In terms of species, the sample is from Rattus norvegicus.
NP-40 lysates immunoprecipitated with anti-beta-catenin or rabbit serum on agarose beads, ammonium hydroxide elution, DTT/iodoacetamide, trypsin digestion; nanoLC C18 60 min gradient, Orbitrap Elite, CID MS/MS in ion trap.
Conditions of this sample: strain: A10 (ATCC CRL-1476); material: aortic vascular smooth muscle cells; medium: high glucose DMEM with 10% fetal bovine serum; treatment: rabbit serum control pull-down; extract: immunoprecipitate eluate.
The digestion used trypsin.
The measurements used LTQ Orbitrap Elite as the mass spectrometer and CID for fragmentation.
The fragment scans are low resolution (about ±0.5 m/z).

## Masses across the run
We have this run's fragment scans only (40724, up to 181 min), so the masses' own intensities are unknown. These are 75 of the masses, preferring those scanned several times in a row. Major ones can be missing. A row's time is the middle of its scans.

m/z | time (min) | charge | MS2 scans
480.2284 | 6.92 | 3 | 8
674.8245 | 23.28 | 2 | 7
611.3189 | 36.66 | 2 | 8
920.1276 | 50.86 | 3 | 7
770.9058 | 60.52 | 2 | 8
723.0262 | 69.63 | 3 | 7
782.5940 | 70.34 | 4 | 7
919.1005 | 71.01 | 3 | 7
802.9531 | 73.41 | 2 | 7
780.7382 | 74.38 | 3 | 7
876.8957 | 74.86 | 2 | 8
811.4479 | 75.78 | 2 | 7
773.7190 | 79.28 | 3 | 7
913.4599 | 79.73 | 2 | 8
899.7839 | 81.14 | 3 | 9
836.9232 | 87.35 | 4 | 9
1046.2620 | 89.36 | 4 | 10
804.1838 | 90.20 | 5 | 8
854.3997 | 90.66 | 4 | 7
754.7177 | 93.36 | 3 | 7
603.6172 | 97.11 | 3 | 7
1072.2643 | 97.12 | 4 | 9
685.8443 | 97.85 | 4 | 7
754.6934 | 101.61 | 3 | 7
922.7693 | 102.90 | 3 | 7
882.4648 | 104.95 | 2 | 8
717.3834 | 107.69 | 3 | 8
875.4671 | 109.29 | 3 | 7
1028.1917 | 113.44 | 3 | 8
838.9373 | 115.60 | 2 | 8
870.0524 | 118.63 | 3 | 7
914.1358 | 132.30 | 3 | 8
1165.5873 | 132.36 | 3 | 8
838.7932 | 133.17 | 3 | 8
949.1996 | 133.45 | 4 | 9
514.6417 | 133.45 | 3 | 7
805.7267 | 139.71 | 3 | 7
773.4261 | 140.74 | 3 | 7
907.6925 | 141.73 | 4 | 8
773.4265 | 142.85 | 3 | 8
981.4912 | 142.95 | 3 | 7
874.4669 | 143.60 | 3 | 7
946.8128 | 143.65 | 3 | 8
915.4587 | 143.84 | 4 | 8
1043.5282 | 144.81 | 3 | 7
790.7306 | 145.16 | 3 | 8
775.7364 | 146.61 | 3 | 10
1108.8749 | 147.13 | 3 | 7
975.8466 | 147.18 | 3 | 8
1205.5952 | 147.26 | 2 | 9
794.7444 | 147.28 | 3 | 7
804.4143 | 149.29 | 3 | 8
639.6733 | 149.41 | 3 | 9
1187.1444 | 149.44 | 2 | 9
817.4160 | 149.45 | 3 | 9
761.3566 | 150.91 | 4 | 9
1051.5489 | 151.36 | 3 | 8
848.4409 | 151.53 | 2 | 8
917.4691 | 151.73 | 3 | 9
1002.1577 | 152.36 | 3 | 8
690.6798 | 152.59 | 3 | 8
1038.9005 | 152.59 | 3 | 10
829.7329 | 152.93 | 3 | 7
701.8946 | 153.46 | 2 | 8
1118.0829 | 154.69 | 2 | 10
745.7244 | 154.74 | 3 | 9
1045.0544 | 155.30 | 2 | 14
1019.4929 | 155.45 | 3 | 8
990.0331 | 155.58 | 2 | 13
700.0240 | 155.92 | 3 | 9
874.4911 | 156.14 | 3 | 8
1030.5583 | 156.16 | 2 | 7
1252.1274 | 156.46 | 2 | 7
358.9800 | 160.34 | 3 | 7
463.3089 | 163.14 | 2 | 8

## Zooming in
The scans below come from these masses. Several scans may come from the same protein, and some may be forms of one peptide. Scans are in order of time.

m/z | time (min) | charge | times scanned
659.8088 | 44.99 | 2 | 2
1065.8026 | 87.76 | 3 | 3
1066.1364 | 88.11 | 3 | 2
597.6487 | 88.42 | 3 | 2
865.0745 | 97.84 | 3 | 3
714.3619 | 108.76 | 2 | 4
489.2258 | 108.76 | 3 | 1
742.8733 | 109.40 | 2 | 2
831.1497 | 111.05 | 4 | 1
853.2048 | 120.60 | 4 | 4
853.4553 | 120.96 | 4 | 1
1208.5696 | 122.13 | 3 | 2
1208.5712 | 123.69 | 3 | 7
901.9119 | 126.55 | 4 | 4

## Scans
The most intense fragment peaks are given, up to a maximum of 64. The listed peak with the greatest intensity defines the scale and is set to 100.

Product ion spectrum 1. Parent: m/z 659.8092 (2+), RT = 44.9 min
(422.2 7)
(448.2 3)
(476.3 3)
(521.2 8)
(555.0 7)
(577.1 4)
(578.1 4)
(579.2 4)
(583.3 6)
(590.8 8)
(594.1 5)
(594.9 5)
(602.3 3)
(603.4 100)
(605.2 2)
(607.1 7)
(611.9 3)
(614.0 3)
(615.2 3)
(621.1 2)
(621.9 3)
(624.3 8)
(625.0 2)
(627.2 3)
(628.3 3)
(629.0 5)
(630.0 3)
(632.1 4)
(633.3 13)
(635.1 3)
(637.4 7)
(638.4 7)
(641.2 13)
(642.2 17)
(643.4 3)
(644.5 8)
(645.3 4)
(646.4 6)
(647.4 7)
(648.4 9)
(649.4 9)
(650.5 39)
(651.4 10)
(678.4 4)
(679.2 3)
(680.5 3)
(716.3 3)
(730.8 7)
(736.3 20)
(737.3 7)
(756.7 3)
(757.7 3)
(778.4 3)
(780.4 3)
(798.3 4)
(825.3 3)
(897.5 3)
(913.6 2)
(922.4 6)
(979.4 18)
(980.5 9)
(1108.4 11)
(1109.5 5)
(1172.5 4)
Fragment assignments:
  422.2 y3
  521.2 y4
  649.4 y5
  736.3 y6
  922.4 y7
  979.4 y8
  1108.4 y9
  603.4 y10²⁺
  583.3 b5
  798.3 b7
  897.5 b8
  1172.5 b10
  780.4 b7-H2O
  650.5 precursor-H2O²⁺
  737.3 y6+i
  980.5 y8+i
  1109.5 y9+i
Best hit: LPEGWSQVC[+57.0215]DK (0.99)
Protein: Lysyl oxidase homolog (Loxl3, A0ABK0KZT2)

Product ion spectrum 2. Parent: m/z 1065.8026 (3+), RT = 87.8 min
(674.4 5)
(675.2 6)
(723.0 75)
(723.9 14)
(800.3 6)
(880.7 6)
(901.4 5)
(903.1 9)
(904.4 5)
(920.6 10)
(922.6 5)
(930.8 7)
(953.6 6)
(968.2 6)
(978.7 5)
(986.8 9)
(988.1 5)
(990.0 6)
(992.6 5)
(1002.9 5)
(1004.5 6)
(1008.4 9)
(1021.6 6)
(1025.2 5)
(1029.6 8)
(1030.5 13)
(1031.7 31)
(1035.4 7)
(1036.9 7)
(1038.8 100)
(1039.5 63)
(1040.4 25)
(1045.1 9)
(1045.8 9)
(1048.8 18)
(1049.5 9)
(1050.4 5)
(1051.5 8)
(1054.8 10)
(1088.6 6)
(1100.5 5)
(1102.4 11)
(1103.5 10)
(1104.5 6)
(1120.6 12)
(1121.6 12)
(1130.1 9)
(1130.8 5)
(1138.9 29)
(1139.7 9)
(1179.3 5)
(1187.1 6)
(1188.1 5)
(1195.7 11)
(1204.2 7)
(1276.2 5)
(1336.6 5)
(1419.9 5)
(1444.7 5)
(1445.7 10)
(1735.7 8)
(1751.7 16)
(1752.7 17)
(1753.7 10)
Fragment assignments:
  674.4 y12²⁺
  1444.7 y13
  723.0 y13²⁺
  1038.8 y19²⁺
  1138.9 y21²⁺
  920.6 b8
  1021.6 b9
  1120.6 b10
  1336.6 b12
  1751.7 b16
  1029.6 y19-H2O²⁺
  1004.5 b9-NH3
  1179.3 b22-H2O²⁺
  1752.7 b16+i
Best hit: DNSDFDLLTVSETANEPPQDEGNSFNSPR (0.60); something unlisted (0.40)
Protein: Eukaryotic translation initiation factor 3 subunit D (Eif3d, Q6AYK8), if the peptide is right

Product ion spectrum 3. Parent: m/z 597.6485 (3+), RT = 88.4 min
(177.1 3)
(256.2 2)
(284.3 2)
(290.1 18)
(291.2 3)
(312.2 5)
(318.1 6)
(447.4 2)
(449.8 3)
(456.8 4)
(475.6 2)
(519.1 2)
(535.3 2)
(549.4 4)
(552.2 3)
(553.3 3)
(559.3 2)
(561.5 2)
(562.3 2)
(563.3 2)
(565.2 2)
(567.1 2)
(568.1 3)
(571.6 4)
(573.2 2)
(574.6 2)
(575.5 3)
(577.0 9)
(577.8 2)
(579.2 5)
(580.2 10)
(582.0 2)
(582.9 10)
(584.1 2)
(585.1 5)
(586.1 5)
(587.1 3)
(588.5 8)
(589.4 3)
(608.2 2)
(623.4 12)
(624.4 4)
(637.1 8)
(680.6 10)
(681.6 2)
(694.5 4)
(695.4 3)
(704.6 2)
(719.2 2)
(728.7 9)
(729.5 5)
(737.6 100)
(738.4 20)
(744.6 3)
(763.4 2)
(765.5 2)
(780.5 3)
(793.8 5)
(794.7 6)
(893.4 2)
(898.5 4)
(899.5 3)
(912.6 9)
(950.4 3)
Fragment assignments:
  623.4 y5
  694.5 y6
  898.5 y8
  449.8 y8²⁺
  580.2 y10²⁺
  637.1 y12²⁺
  680.6 y13²⁺
  737.6 y14²⁺
  318.1 b2
  780.5 b7
  950.4 b9
  549.4 b10²⁺
  728.7 y14-H2O²⁺
  177.1 a1
  290.1 a2
Best hit: [+57.0215]-FLNSGGFIGFAPTIHR (0.80); something unlisted (0.20)
Protein: Multifunctional procollagen lysine hydroxylase and glycosyltransferase LH3 (Plod3, Q5U367), if the peptide is right

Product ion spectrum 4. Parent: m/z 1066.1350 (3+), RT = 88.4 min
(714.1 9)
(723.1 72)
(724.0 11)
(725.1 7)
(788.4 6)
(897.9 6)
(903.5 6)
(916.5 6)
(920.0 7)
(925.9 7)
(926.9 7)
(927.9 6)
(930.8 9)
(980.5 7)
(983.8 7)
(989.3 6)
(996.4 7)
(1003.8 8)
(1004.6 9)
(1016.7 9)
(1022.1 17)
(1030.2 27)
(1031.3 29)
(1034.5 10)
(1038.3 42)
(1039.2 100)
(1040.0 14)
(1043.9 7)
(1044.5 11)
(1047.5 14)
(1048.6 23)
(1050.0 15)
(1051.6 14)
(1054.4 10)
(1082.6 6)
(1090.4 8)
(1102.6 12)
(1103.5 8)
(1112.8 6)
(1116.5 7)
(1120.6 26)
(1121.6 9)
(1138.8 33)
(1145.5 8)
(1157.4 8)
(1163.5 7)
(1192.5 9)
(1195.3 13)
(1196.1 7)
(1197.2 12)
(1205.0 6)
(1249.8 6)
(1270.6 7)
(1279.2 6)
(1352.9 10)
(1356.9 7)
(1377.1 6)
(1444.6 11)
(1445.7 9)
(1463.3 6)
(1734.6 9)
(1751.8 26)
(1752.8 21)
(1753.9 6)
Fragment assignments:
  1444.6 y13
  723.1 y13²⁺
  930.8 y17²⁺
  1038.3 y19²⁺
  1138.8 y21²⁺
  1195.3 y22²⁺
  1120.6 b10
  1751.8 b16
  903.5 b8-NH3
  1102.6 b10-H2O
  1121.6 b10+i
  1445.7 y13+i
  1752.8 b16+i
Best hit: DNSDFDLLTVSETANEPPQDEGNSFNSPR isolated at M+1 (0.15); DNSDFDLLTVSETAN[+0.9840]EPPQDEGNSFNSPR (0.15); DNSDFDLLTVSETANEPPQDEGN[+0.9840]SFNSPR (0.10); DNSDFDLLTVSETANEPPQDEGNSFN[+0.9840]SPR (0.05); something unlisted (0.55)
Protein: Eukaryotic translation initiation factor 3 subunit D (Eif3d, Q6AYK8), if the peptide is right

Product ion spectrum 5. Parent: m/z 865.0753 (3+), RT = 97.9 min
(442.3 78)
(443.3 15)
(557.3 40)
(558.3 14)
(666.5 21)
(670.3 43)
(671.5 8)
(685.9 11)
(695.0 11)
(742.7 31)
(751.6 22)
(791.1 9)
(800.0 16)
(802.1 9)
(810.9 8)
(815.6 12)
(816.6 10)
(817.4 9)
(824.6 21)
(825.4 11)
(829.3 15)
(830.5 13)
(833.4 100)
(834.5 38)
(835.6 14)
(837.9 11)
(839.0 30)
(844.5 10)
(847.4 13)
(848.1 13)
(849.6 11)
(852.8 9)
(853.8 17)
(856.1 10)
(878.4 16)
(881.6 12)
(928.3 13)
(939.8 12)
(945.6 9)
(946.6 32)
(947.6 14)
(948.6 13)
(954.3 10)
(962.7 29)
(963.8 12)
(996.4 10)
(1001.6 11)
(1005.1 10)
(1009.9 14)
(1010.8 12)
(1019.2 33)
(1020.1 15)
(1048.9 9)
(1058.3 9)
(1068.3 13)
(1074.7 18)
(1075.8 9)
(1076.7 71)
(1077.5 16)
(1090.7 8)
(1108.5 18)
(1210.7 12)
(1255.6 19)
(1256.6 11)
Fragment assignments:
  442.3 y4
  557.3 y5
  670.3 y6
  833.4 y7
  946.6 y8
  1074.7 y9
  800.0 y13²⁺
  1108.5 b9
  1255.6 b10
  824.6 b13²⁺
  962.7 b15²⁺
  1019.2 b16²⁺
  1076.7 b17²⁺
  443.3 y4+i
  558.3 y5+i
  671.5 y6+i
  834.5 y7+i
  947.6 y8+i
  1075.8 y9+i
  1256.6 b10+i
Best hit: YKDDDDDQLFYTQLYLDPGLR (0.90)
Protein: Multifunctional procollagen lysine hydroxylase and glycosyltransferase LH3 (Plod3, Q5U367)

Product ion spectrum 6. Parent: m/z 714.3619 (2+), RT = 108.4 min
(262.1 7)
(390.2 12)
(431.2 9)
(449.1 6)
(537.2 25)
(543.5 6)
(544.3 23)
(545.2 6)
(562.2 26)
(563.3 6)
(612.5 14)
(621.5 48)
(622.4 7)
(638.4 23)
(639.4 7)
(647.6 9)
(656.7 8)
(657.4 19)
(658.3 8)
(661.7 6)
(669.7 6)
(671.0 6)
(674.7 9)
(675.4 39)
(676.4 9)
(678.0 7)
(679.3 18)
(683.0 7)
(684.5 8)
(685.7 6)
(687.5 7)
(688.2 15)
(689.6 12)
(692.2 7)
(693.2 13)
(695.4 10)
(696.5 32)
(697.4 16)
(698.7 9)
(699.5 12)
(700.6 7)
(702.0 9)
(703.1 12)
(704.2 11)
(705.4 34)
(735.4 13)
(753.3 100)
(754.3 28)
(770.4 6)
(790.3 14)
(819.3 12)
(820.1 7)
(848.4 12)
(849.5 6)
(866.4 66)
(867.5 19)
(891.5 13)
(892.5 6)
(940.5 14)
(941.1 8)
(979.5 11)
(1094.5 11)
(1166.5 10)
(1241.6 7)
Fragment assignments:
  262.1 y2
  390.2 y3
  537.2 y4
  638.4 y5
  753.3 y6
  866.4 y7
  979.5 y8
  1094.5 y9
  1241.6 y10
  621.5 y10²⁺
  671.0 y11²⁺
  449.1 b4
  562.2 b5
  675.4 b6
  790.3 b7
  891.5 b8
  1166.5 b10
  735.4 y6-H2O
  612.5 y10-H2O²⁺
  431.2 b4-H2O
  544.3 b5-H2O
  657.4 b6-H2O
  705.4 precursor-H2O²⁺
  563.3 b5+i
  639.4 y5+i
  658.3 b6-H2O+i
  676.4 b6+i
  754.3 y6+i
  867.5 y7+i
  892.5 b8+i
Best hit: SVFDLIDTFQSR (0.99)
Protein: Coiled-coil domain-containing protein 80 (Ccdc80, Q6QD51)

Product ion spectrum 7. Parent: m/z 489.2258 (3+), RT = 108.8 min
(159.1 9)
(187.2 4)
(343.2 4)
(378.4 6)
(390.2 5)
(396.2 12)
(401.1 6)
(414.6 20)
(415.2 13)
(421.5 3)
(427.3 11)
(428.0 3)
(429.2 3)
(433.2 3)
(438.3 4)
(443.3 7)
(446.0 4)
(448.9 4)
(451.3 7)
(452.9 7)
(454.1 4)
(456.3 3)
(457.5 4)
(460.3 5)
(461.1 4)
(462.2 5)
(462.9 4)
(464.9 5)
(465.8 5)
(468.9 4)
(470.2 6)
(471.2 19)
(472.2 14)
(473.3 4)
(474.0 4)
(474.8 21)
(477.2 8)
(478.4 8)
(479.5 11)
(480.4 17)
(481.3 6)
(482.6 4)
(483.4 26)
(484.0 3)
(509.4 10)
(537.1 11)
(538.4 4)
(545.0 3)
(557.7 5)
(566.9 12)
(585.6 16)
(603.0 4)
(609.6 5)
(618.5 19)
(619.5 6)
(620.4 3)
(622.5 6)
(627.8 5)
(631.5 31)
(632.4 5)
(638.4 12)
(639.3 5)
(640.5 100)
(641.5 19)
Compared with scan 6, this peptide measures about 37.95 Da heavier. Shared peaks include that scan's y3, y4 and y5. Shifted by that mass, divided by the ion's charge: that scan's y10²⁺ to 640.5.
Fragment assignments:
  390.2 y3
  537.1 y4
  638.4 y5
  396.2 y6²⁺
  509.4 y8²⁺
  566.9 y9²⁺
  640.5 y10²⁺
  187.2 b2
  414.6 b7²⁺
  631.5 y10-H2O²⁺
  159.1 a2
  483.4 precursor-H2O³⁺
  639.3 y5+i
Best hit: SVFDLIDTFQSR, carrying a calcium ion in place of two protons (+37.947 Da) at an undetermined site (0.90)
Protein: Coiled-coil domain-containing protein 80 (Ccdc80, Q6QD51)

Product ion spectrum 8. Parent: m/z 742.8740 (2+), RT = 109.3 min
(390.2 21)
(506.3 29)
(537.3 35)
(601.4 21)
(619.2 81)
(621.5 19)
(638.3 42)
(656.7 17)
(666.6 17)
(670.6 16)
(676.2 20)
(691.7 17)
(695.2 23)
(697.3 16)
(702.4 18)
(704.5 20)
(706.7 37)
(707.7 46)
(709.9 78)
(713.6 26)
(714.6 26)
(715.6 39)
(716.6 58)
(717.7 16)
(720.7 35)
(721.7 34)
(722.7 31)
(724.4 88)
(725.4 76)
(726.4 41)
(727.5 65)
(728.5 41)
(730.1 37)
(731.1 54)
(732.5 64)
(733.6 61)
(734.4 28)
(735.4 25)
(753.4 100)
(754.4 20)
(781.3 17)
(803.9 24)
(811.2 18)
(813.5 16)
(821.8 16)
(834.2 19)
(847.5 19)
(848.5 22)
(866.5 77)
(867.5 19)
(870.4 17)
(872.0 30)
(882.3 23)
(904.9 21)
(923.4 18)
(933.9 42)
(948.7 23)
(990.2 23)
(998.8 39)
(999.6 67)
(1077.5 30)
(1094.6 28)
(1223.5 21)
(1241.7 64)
Relative to scan 6, the neutral mass is about 57.02 Da heavier. Recurring here: scan 6's y3, y4, y5, y6, y7, y9, y10 and y10²⁺. Moved by the same mass: that scan's b4 to 506.3, b5 to 619.2, b6 to 732.5, b7 to 847.5.
Fragment assignments:
  390.2 y3
  537.3 y4
  638.3 y5
  753.4 y6
  866.5 y7
  1094.6 y9
  1241.7 y10
  621.5 y10²⁺
  506.3 b4
  619.2 b5
  732.5 b6
  847.5 b7
  848.5 y7-H2O
  601.4 b5-H2O
  704.5 a6
  1077.5 b9-H2O or y9-NH3
  754.4 y6+i
  867.5 y7+i
Best hit: [+57.0215]-SVFDLIDTFQSR (0.80); something unlisted (0.20)
Protein: Coiled-coil domain-containing protein 80 (Ccdc80, Q6QD51), if the peptide is right

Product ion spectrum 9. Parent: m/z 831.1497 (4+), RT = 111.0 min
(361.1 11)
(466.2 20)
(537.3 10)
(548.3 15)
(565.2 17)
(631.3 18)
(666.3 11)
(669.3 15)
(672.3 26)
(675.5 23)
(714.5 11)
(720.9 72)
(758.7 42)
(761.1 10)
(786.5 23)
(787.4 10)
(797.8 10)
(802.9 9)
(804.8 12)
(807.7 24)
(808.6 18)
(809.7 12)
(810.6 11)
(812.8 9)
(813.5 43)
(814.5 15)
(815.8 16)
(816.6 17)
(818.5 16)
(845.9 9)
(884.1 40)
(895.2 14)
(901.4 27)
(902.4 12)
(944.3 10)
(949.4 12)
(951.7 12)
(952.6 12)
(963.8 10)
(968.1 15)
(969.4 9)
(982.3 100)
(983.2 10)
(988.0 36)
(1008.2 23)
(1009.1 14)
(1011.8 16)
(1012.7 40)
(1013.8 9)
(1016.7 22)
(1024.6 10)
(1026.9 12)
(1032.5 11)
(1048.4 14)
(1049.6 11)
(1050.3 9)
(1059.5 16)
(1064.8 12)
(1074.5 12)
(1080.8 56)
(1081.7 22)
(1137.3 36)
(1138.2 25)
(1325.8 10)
Fragment assignments:
  361.1 y2
  672.3 y5
  786.5 y6
  901.4 y7
  1048.4 y8
  761.1 b13²⁺
  1016.7 b17²⁺
  1080.8 b18²⁺
  720.9 b18³⁺
  1137.3 b19²⁺
  758.7 b19³⁺
  807.7 b20³⁺
  884.1 b22³⁺
  949.4 b24³⁺
  787.4 y6+i
  902.4 y7+i
  1049.6 y8+i
Best hit: LLSTSHYDTDHLHPDLWQIFDNPVDWR isolated at M+1 (0.90)
Protein: Multifunctional procollagen lysine hydroxylase and glycosyltransferase LH3 (Plod3, Q5U367)

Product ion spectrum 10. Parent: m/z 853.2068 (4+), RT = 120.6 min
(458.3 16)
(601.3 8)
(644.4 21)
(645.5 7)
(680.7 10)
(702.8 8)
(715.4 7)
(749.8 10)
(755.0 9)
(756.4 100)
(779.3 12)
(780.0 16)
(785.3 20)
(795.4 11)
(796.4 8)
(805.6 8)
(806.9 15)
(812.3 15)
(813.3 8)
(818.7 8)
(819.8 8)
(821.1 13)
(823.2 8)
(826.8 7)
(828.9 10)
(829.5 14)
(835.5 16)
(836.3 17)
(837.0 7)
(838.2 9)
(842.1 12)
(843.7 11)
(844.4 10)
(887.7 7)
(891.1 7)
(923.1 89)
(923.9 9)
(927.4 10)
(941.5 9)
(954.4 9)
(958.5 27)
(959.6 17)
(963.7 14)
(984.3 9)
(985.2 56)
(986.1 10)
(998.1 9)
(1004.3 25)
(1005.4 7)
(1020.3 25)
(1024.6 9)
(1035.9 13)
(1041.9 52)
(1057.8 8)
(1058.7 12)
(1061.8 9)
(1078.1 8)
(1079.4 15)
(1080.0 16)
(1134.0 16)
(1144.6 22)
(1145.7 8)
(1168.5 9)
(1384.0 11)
Fragment assignments:
  458.3 y4
  644.4 y5
  715.4 y6
  829.5 y7
  958.5 y8
  1144.6 y10
  1024.6 b9
  963.7 b17²⁺
  1020.3 b18²⁺
  680.7 b18³⁺
  756.4 b20³⁺
  1384.0 b25²⁺
  923.1 b25³⁺
  985.2 b26³⁺
  1041.9 b28³⁺
  941.5 y8-NH3
  645.5 y5+i
  1145.7 y10+i
Best hit: HVILGTQQFKPNEFASQINLSVENAWGILR (0.99)
Protein: Eukaryotic translation initiation factor 3 subunit D (Eif3d, Q6AYK8)

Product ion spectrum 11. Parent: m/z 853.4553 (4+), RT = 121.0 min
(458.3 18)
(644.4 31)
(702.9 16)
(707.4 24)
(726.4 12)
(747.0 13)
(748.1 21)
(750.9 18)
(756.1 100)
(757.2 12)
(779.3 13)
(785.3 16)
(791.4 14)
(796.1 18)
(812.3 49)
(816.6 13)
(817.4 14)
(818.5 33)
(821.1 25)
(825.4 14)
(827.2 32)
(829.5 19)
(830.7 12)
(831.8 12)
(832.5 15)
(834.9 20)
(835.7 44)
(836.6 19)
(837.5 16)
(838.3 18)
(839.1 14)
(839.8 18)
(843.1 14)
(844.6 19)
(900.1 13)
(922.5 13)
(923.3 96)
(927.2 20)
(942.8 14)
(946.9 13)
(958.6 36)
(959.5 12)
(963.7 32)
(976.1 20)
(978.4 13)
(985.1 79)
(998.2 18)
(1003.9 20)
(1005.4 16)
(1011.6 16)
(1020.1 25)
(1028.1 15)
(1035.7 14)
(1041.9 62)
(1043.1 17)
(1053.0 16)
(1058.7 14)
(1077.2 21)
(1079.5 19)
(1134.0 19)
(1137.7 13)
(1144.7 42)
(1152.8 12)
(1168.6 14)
Fragment assignments:
  458.3 y4
  644.4 y5
  829.5 y7
  958.6 y8
  1144.7 y10
  1152.8 b10
  747.0 b13²⁺
  963.7 b17²⁺
  1020.1 b18²⁺
  1077.2 b19²⁺
  1134.0 b20²⁺
  756.1 b20³⁺
  818.5 b22³⁺
  923.3 b25³⁺
  985.1 b26³⁺
  1041.9 b28³⁺
  830.7 y7+i
Best hit: HVILGTQQFKPNEFASQINLSVENAWGILR isolated at M+1 (0.85); something unlisted (0.15)
Protein: Eukaryotic translation initiation factor 3 subunit D (Eif3d, Q6AYK8)

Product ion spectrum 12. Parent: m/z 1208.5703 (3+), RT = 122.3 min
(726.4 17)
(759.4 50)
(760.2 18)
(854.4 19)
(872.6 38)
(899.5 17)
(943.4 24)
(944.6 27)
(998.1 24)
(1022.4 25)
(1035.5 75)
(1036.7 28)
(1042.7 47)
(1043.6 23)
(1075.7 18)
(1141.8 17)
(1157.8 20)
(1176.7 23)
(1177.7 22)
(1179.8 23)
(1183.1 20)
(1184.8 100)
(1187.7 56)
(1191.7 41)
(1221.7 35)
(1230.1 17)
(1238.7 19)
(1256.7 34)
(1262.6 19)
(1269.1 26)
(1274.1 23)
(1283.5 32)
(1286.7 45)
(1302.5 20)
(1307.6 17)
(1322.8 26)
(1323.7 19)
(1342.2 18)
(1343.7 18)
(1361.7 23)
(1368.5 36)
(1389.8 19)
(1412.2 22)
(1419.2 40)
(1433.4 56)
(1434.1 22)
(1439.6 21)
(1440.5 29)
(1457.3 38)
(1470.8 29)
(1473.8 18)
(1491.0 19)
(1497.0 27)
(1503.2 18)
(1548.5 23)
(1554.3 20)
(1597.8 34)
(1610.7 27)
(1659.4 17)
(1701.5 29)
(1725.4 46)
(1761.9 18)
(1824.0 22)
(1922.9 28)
Fragment assignments: none made
Best hit: unassigned

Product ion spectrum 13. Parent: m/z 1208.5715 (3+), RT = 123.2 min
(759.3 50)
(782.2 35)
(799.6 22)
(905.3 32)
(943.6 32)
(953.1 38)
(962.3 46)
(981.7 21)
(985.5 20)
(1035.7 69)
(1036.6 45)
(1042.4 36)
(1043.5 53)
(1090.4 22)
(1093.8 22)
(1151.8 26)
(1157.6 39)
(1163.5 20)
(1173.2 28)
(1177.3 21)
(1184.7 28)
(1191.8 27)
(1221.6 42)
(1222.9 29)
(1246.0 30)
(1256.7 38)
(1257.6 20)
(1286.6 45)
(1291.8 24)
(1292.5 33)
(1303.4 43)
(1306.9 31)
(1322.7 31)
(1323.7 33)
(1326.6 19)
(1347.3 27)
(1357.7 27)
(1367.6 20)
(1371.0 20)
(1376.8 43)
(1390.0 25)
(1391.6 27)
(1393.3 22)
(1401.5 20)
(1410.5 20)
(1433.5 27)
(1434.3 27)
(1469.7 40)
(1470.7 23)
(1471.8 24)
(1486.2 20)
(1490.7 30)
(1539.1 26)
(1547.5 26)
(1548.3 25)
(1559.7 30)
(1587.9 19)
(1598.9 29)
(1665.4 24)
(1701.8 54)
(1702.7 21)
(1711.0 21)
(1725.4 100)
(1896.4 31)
Fragment assignments: none made
Best hit: unassigned

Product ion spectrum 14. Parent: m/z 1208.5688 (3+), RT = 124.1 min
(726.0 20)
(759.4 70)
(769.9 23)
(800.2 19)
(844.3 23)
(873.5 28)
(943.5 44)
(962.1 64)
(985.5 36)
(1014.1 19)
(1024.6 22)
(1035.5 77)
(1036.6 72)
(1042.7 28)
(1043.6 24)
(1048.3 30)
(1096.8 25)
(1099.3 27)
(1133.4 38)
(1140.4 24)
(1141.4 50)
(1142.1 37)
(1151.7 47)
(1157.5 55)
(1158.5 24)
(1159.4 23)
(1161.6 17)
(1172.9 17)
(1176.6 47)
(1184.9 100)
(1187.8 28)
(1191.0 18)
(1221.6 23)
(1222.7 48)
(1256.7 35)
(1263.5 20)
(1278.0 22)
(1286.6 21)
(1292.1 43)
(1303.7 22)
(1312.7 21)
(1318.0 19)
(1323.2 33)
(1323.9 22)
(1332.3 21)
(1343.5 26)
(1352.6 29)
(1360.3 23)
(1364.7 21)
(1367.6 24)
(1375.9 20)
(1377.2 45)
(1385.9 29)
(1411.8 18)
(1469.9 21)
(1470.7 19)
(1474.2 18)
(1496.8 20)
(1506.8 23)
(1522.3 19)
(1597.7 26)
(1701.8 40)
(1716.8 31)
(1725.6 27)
Fragment assignments:
  759.4 y6
  1035.5 y8
  1221.6 y9
  1469.9 y11
  1597.7 y12
  962.1 y15²⁺
  1141.4 y18²⁺
  1184.9 y19²⁺
  1292.1 y21²⁺
  844.3 b7
  943.5 b8
  1042.7 b9
  1157.5 b10
  1256.7 b11
  1343.5 b12
  1701.8 b15
  1014.1 b18²⁺
  1151.7 b20²⁺
  1725.6 b29²⁺
  1024.6 b9-H2O
  1158.5 b10+i
Best hit: [+57.0215]-TPEVTC[+57.0215]VVVDVSQDDPEVQFTWYINNEQVR (0.40); something unlisted (0.60)

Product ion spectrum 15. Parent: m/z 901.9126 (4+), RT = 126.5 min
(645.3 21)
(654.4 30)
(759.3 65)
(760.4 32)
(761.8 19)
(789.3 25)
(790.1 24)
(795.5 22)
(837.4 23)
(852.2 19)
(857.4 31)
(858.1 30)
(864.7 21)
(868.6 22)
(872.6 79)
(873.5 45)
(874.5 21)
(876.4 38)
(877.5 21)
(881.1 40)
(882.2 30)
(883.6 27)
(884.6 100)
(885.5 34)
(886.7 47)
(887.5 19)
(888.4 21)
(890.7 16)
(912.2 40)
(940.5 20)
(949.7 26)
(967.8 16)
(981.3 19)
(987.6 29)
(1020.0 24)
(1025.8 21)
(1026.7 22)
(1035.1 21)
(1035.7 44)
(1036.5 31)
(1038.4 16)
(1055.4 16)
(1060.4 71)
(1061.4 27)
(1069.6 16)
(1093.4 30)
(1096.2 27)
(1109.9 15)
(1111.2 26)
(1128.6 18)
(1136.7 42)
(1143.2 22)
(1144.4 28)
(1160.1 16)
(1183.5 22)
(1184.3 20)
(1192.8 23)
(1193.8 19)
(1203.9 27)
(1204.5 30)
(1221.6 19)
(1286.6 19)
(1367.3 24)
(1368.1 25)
Fragment assignments:
  645.3 y5
  759.3 y6
  872.6 y7
  1035.7 y8
  1221.6 y9
  1020.0 y16²⁺
  1096.2 y17²⁺
  1160.1 y18²⁺
  1203.9 y19²⁺
  886.7 b8
  890.7 b16²⁺
  1192.8 b21²⁺
  1367.3 b23²⁺
  868.6 b8-H2O
  760.4 y6+i
  873.5 y7+i
  887.5 b8+i
Best hit: TPEVTC[+57.0215]VVVDVSQDDPEVQFTWYINNEQVR with a potassium ion in place of a proton (+37.956 Da) (unlocalised) (0.40); something unlisted (0.60)

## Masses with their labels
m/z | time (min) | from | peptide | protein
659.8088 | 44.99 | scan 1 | LPEGWSQVC[+57.0215]DK | Loxl3
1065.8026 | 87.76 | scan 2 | DNSDFDLLTVSETANEPPQDEGNSFNSPR (uncertain) | Eif3d, if the peptide is right
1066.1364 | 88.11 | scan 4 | DNSDFDLLTVSETANEPPQDEGNSFNSPR isolated at M+1 (only a guess) | Eif3d, if the peptide is right
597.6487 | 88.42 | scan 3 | [+57.0215]-FLNSGGFIGFAPTIHR (uncertain) | Plod3, if the peptide is right
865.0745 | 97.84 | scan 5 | YKDDDDDQLFYTQLYLDPGLR | Plod3
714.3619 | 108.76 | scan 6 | SVFDLIDTFQSR | Ccdc80
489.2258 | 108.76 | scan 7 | SVFDLIDTFQSR with a calcium ion in place of two protons (+37.947 Da); the site is not settled | Ccdc80
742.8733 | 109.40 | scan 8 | [+57.0215]-SVFDLIDTFQSR (uncertain) | Ccdc80, if the peptide is right
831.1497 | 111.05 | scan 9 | LLSTSHYDTDHLHPDLWQIFDNPVDWR isolated at M+1 | Plod3
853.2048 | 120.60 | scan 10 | HVILGTQQFKPNEFASQINLSVENAWGILR | Eif3d
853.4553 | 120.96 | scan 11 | HVILGTQQFKPNEFASQINLSVENAWGILR isolated at M+1 | Eif3d
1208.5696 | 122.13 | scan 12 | unknown | -
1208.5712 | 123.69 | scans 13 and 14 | [+57.0215]-TPEVTC[+57.0215]VVVDVSQDDPEVQFTWYINNEQVR (only a guess) | -
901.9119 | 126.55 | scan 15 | TPEVTC[+57.0215]VVVDVSQDDPEVQFTWYINNEQVR with a potassium ion in place of a proton (+37.956 Da); the site is not settled (only a guess) | -

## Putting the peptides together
- Scans 5 and 9: 2 peptides of Multifunctional procollagen lysine hydroxylase and glycosyltransferase LH3 (Plod3, Q5U367). These scans cover residues 188-208 and 518-544 of its 741 residues. Scan 3 may belong here too.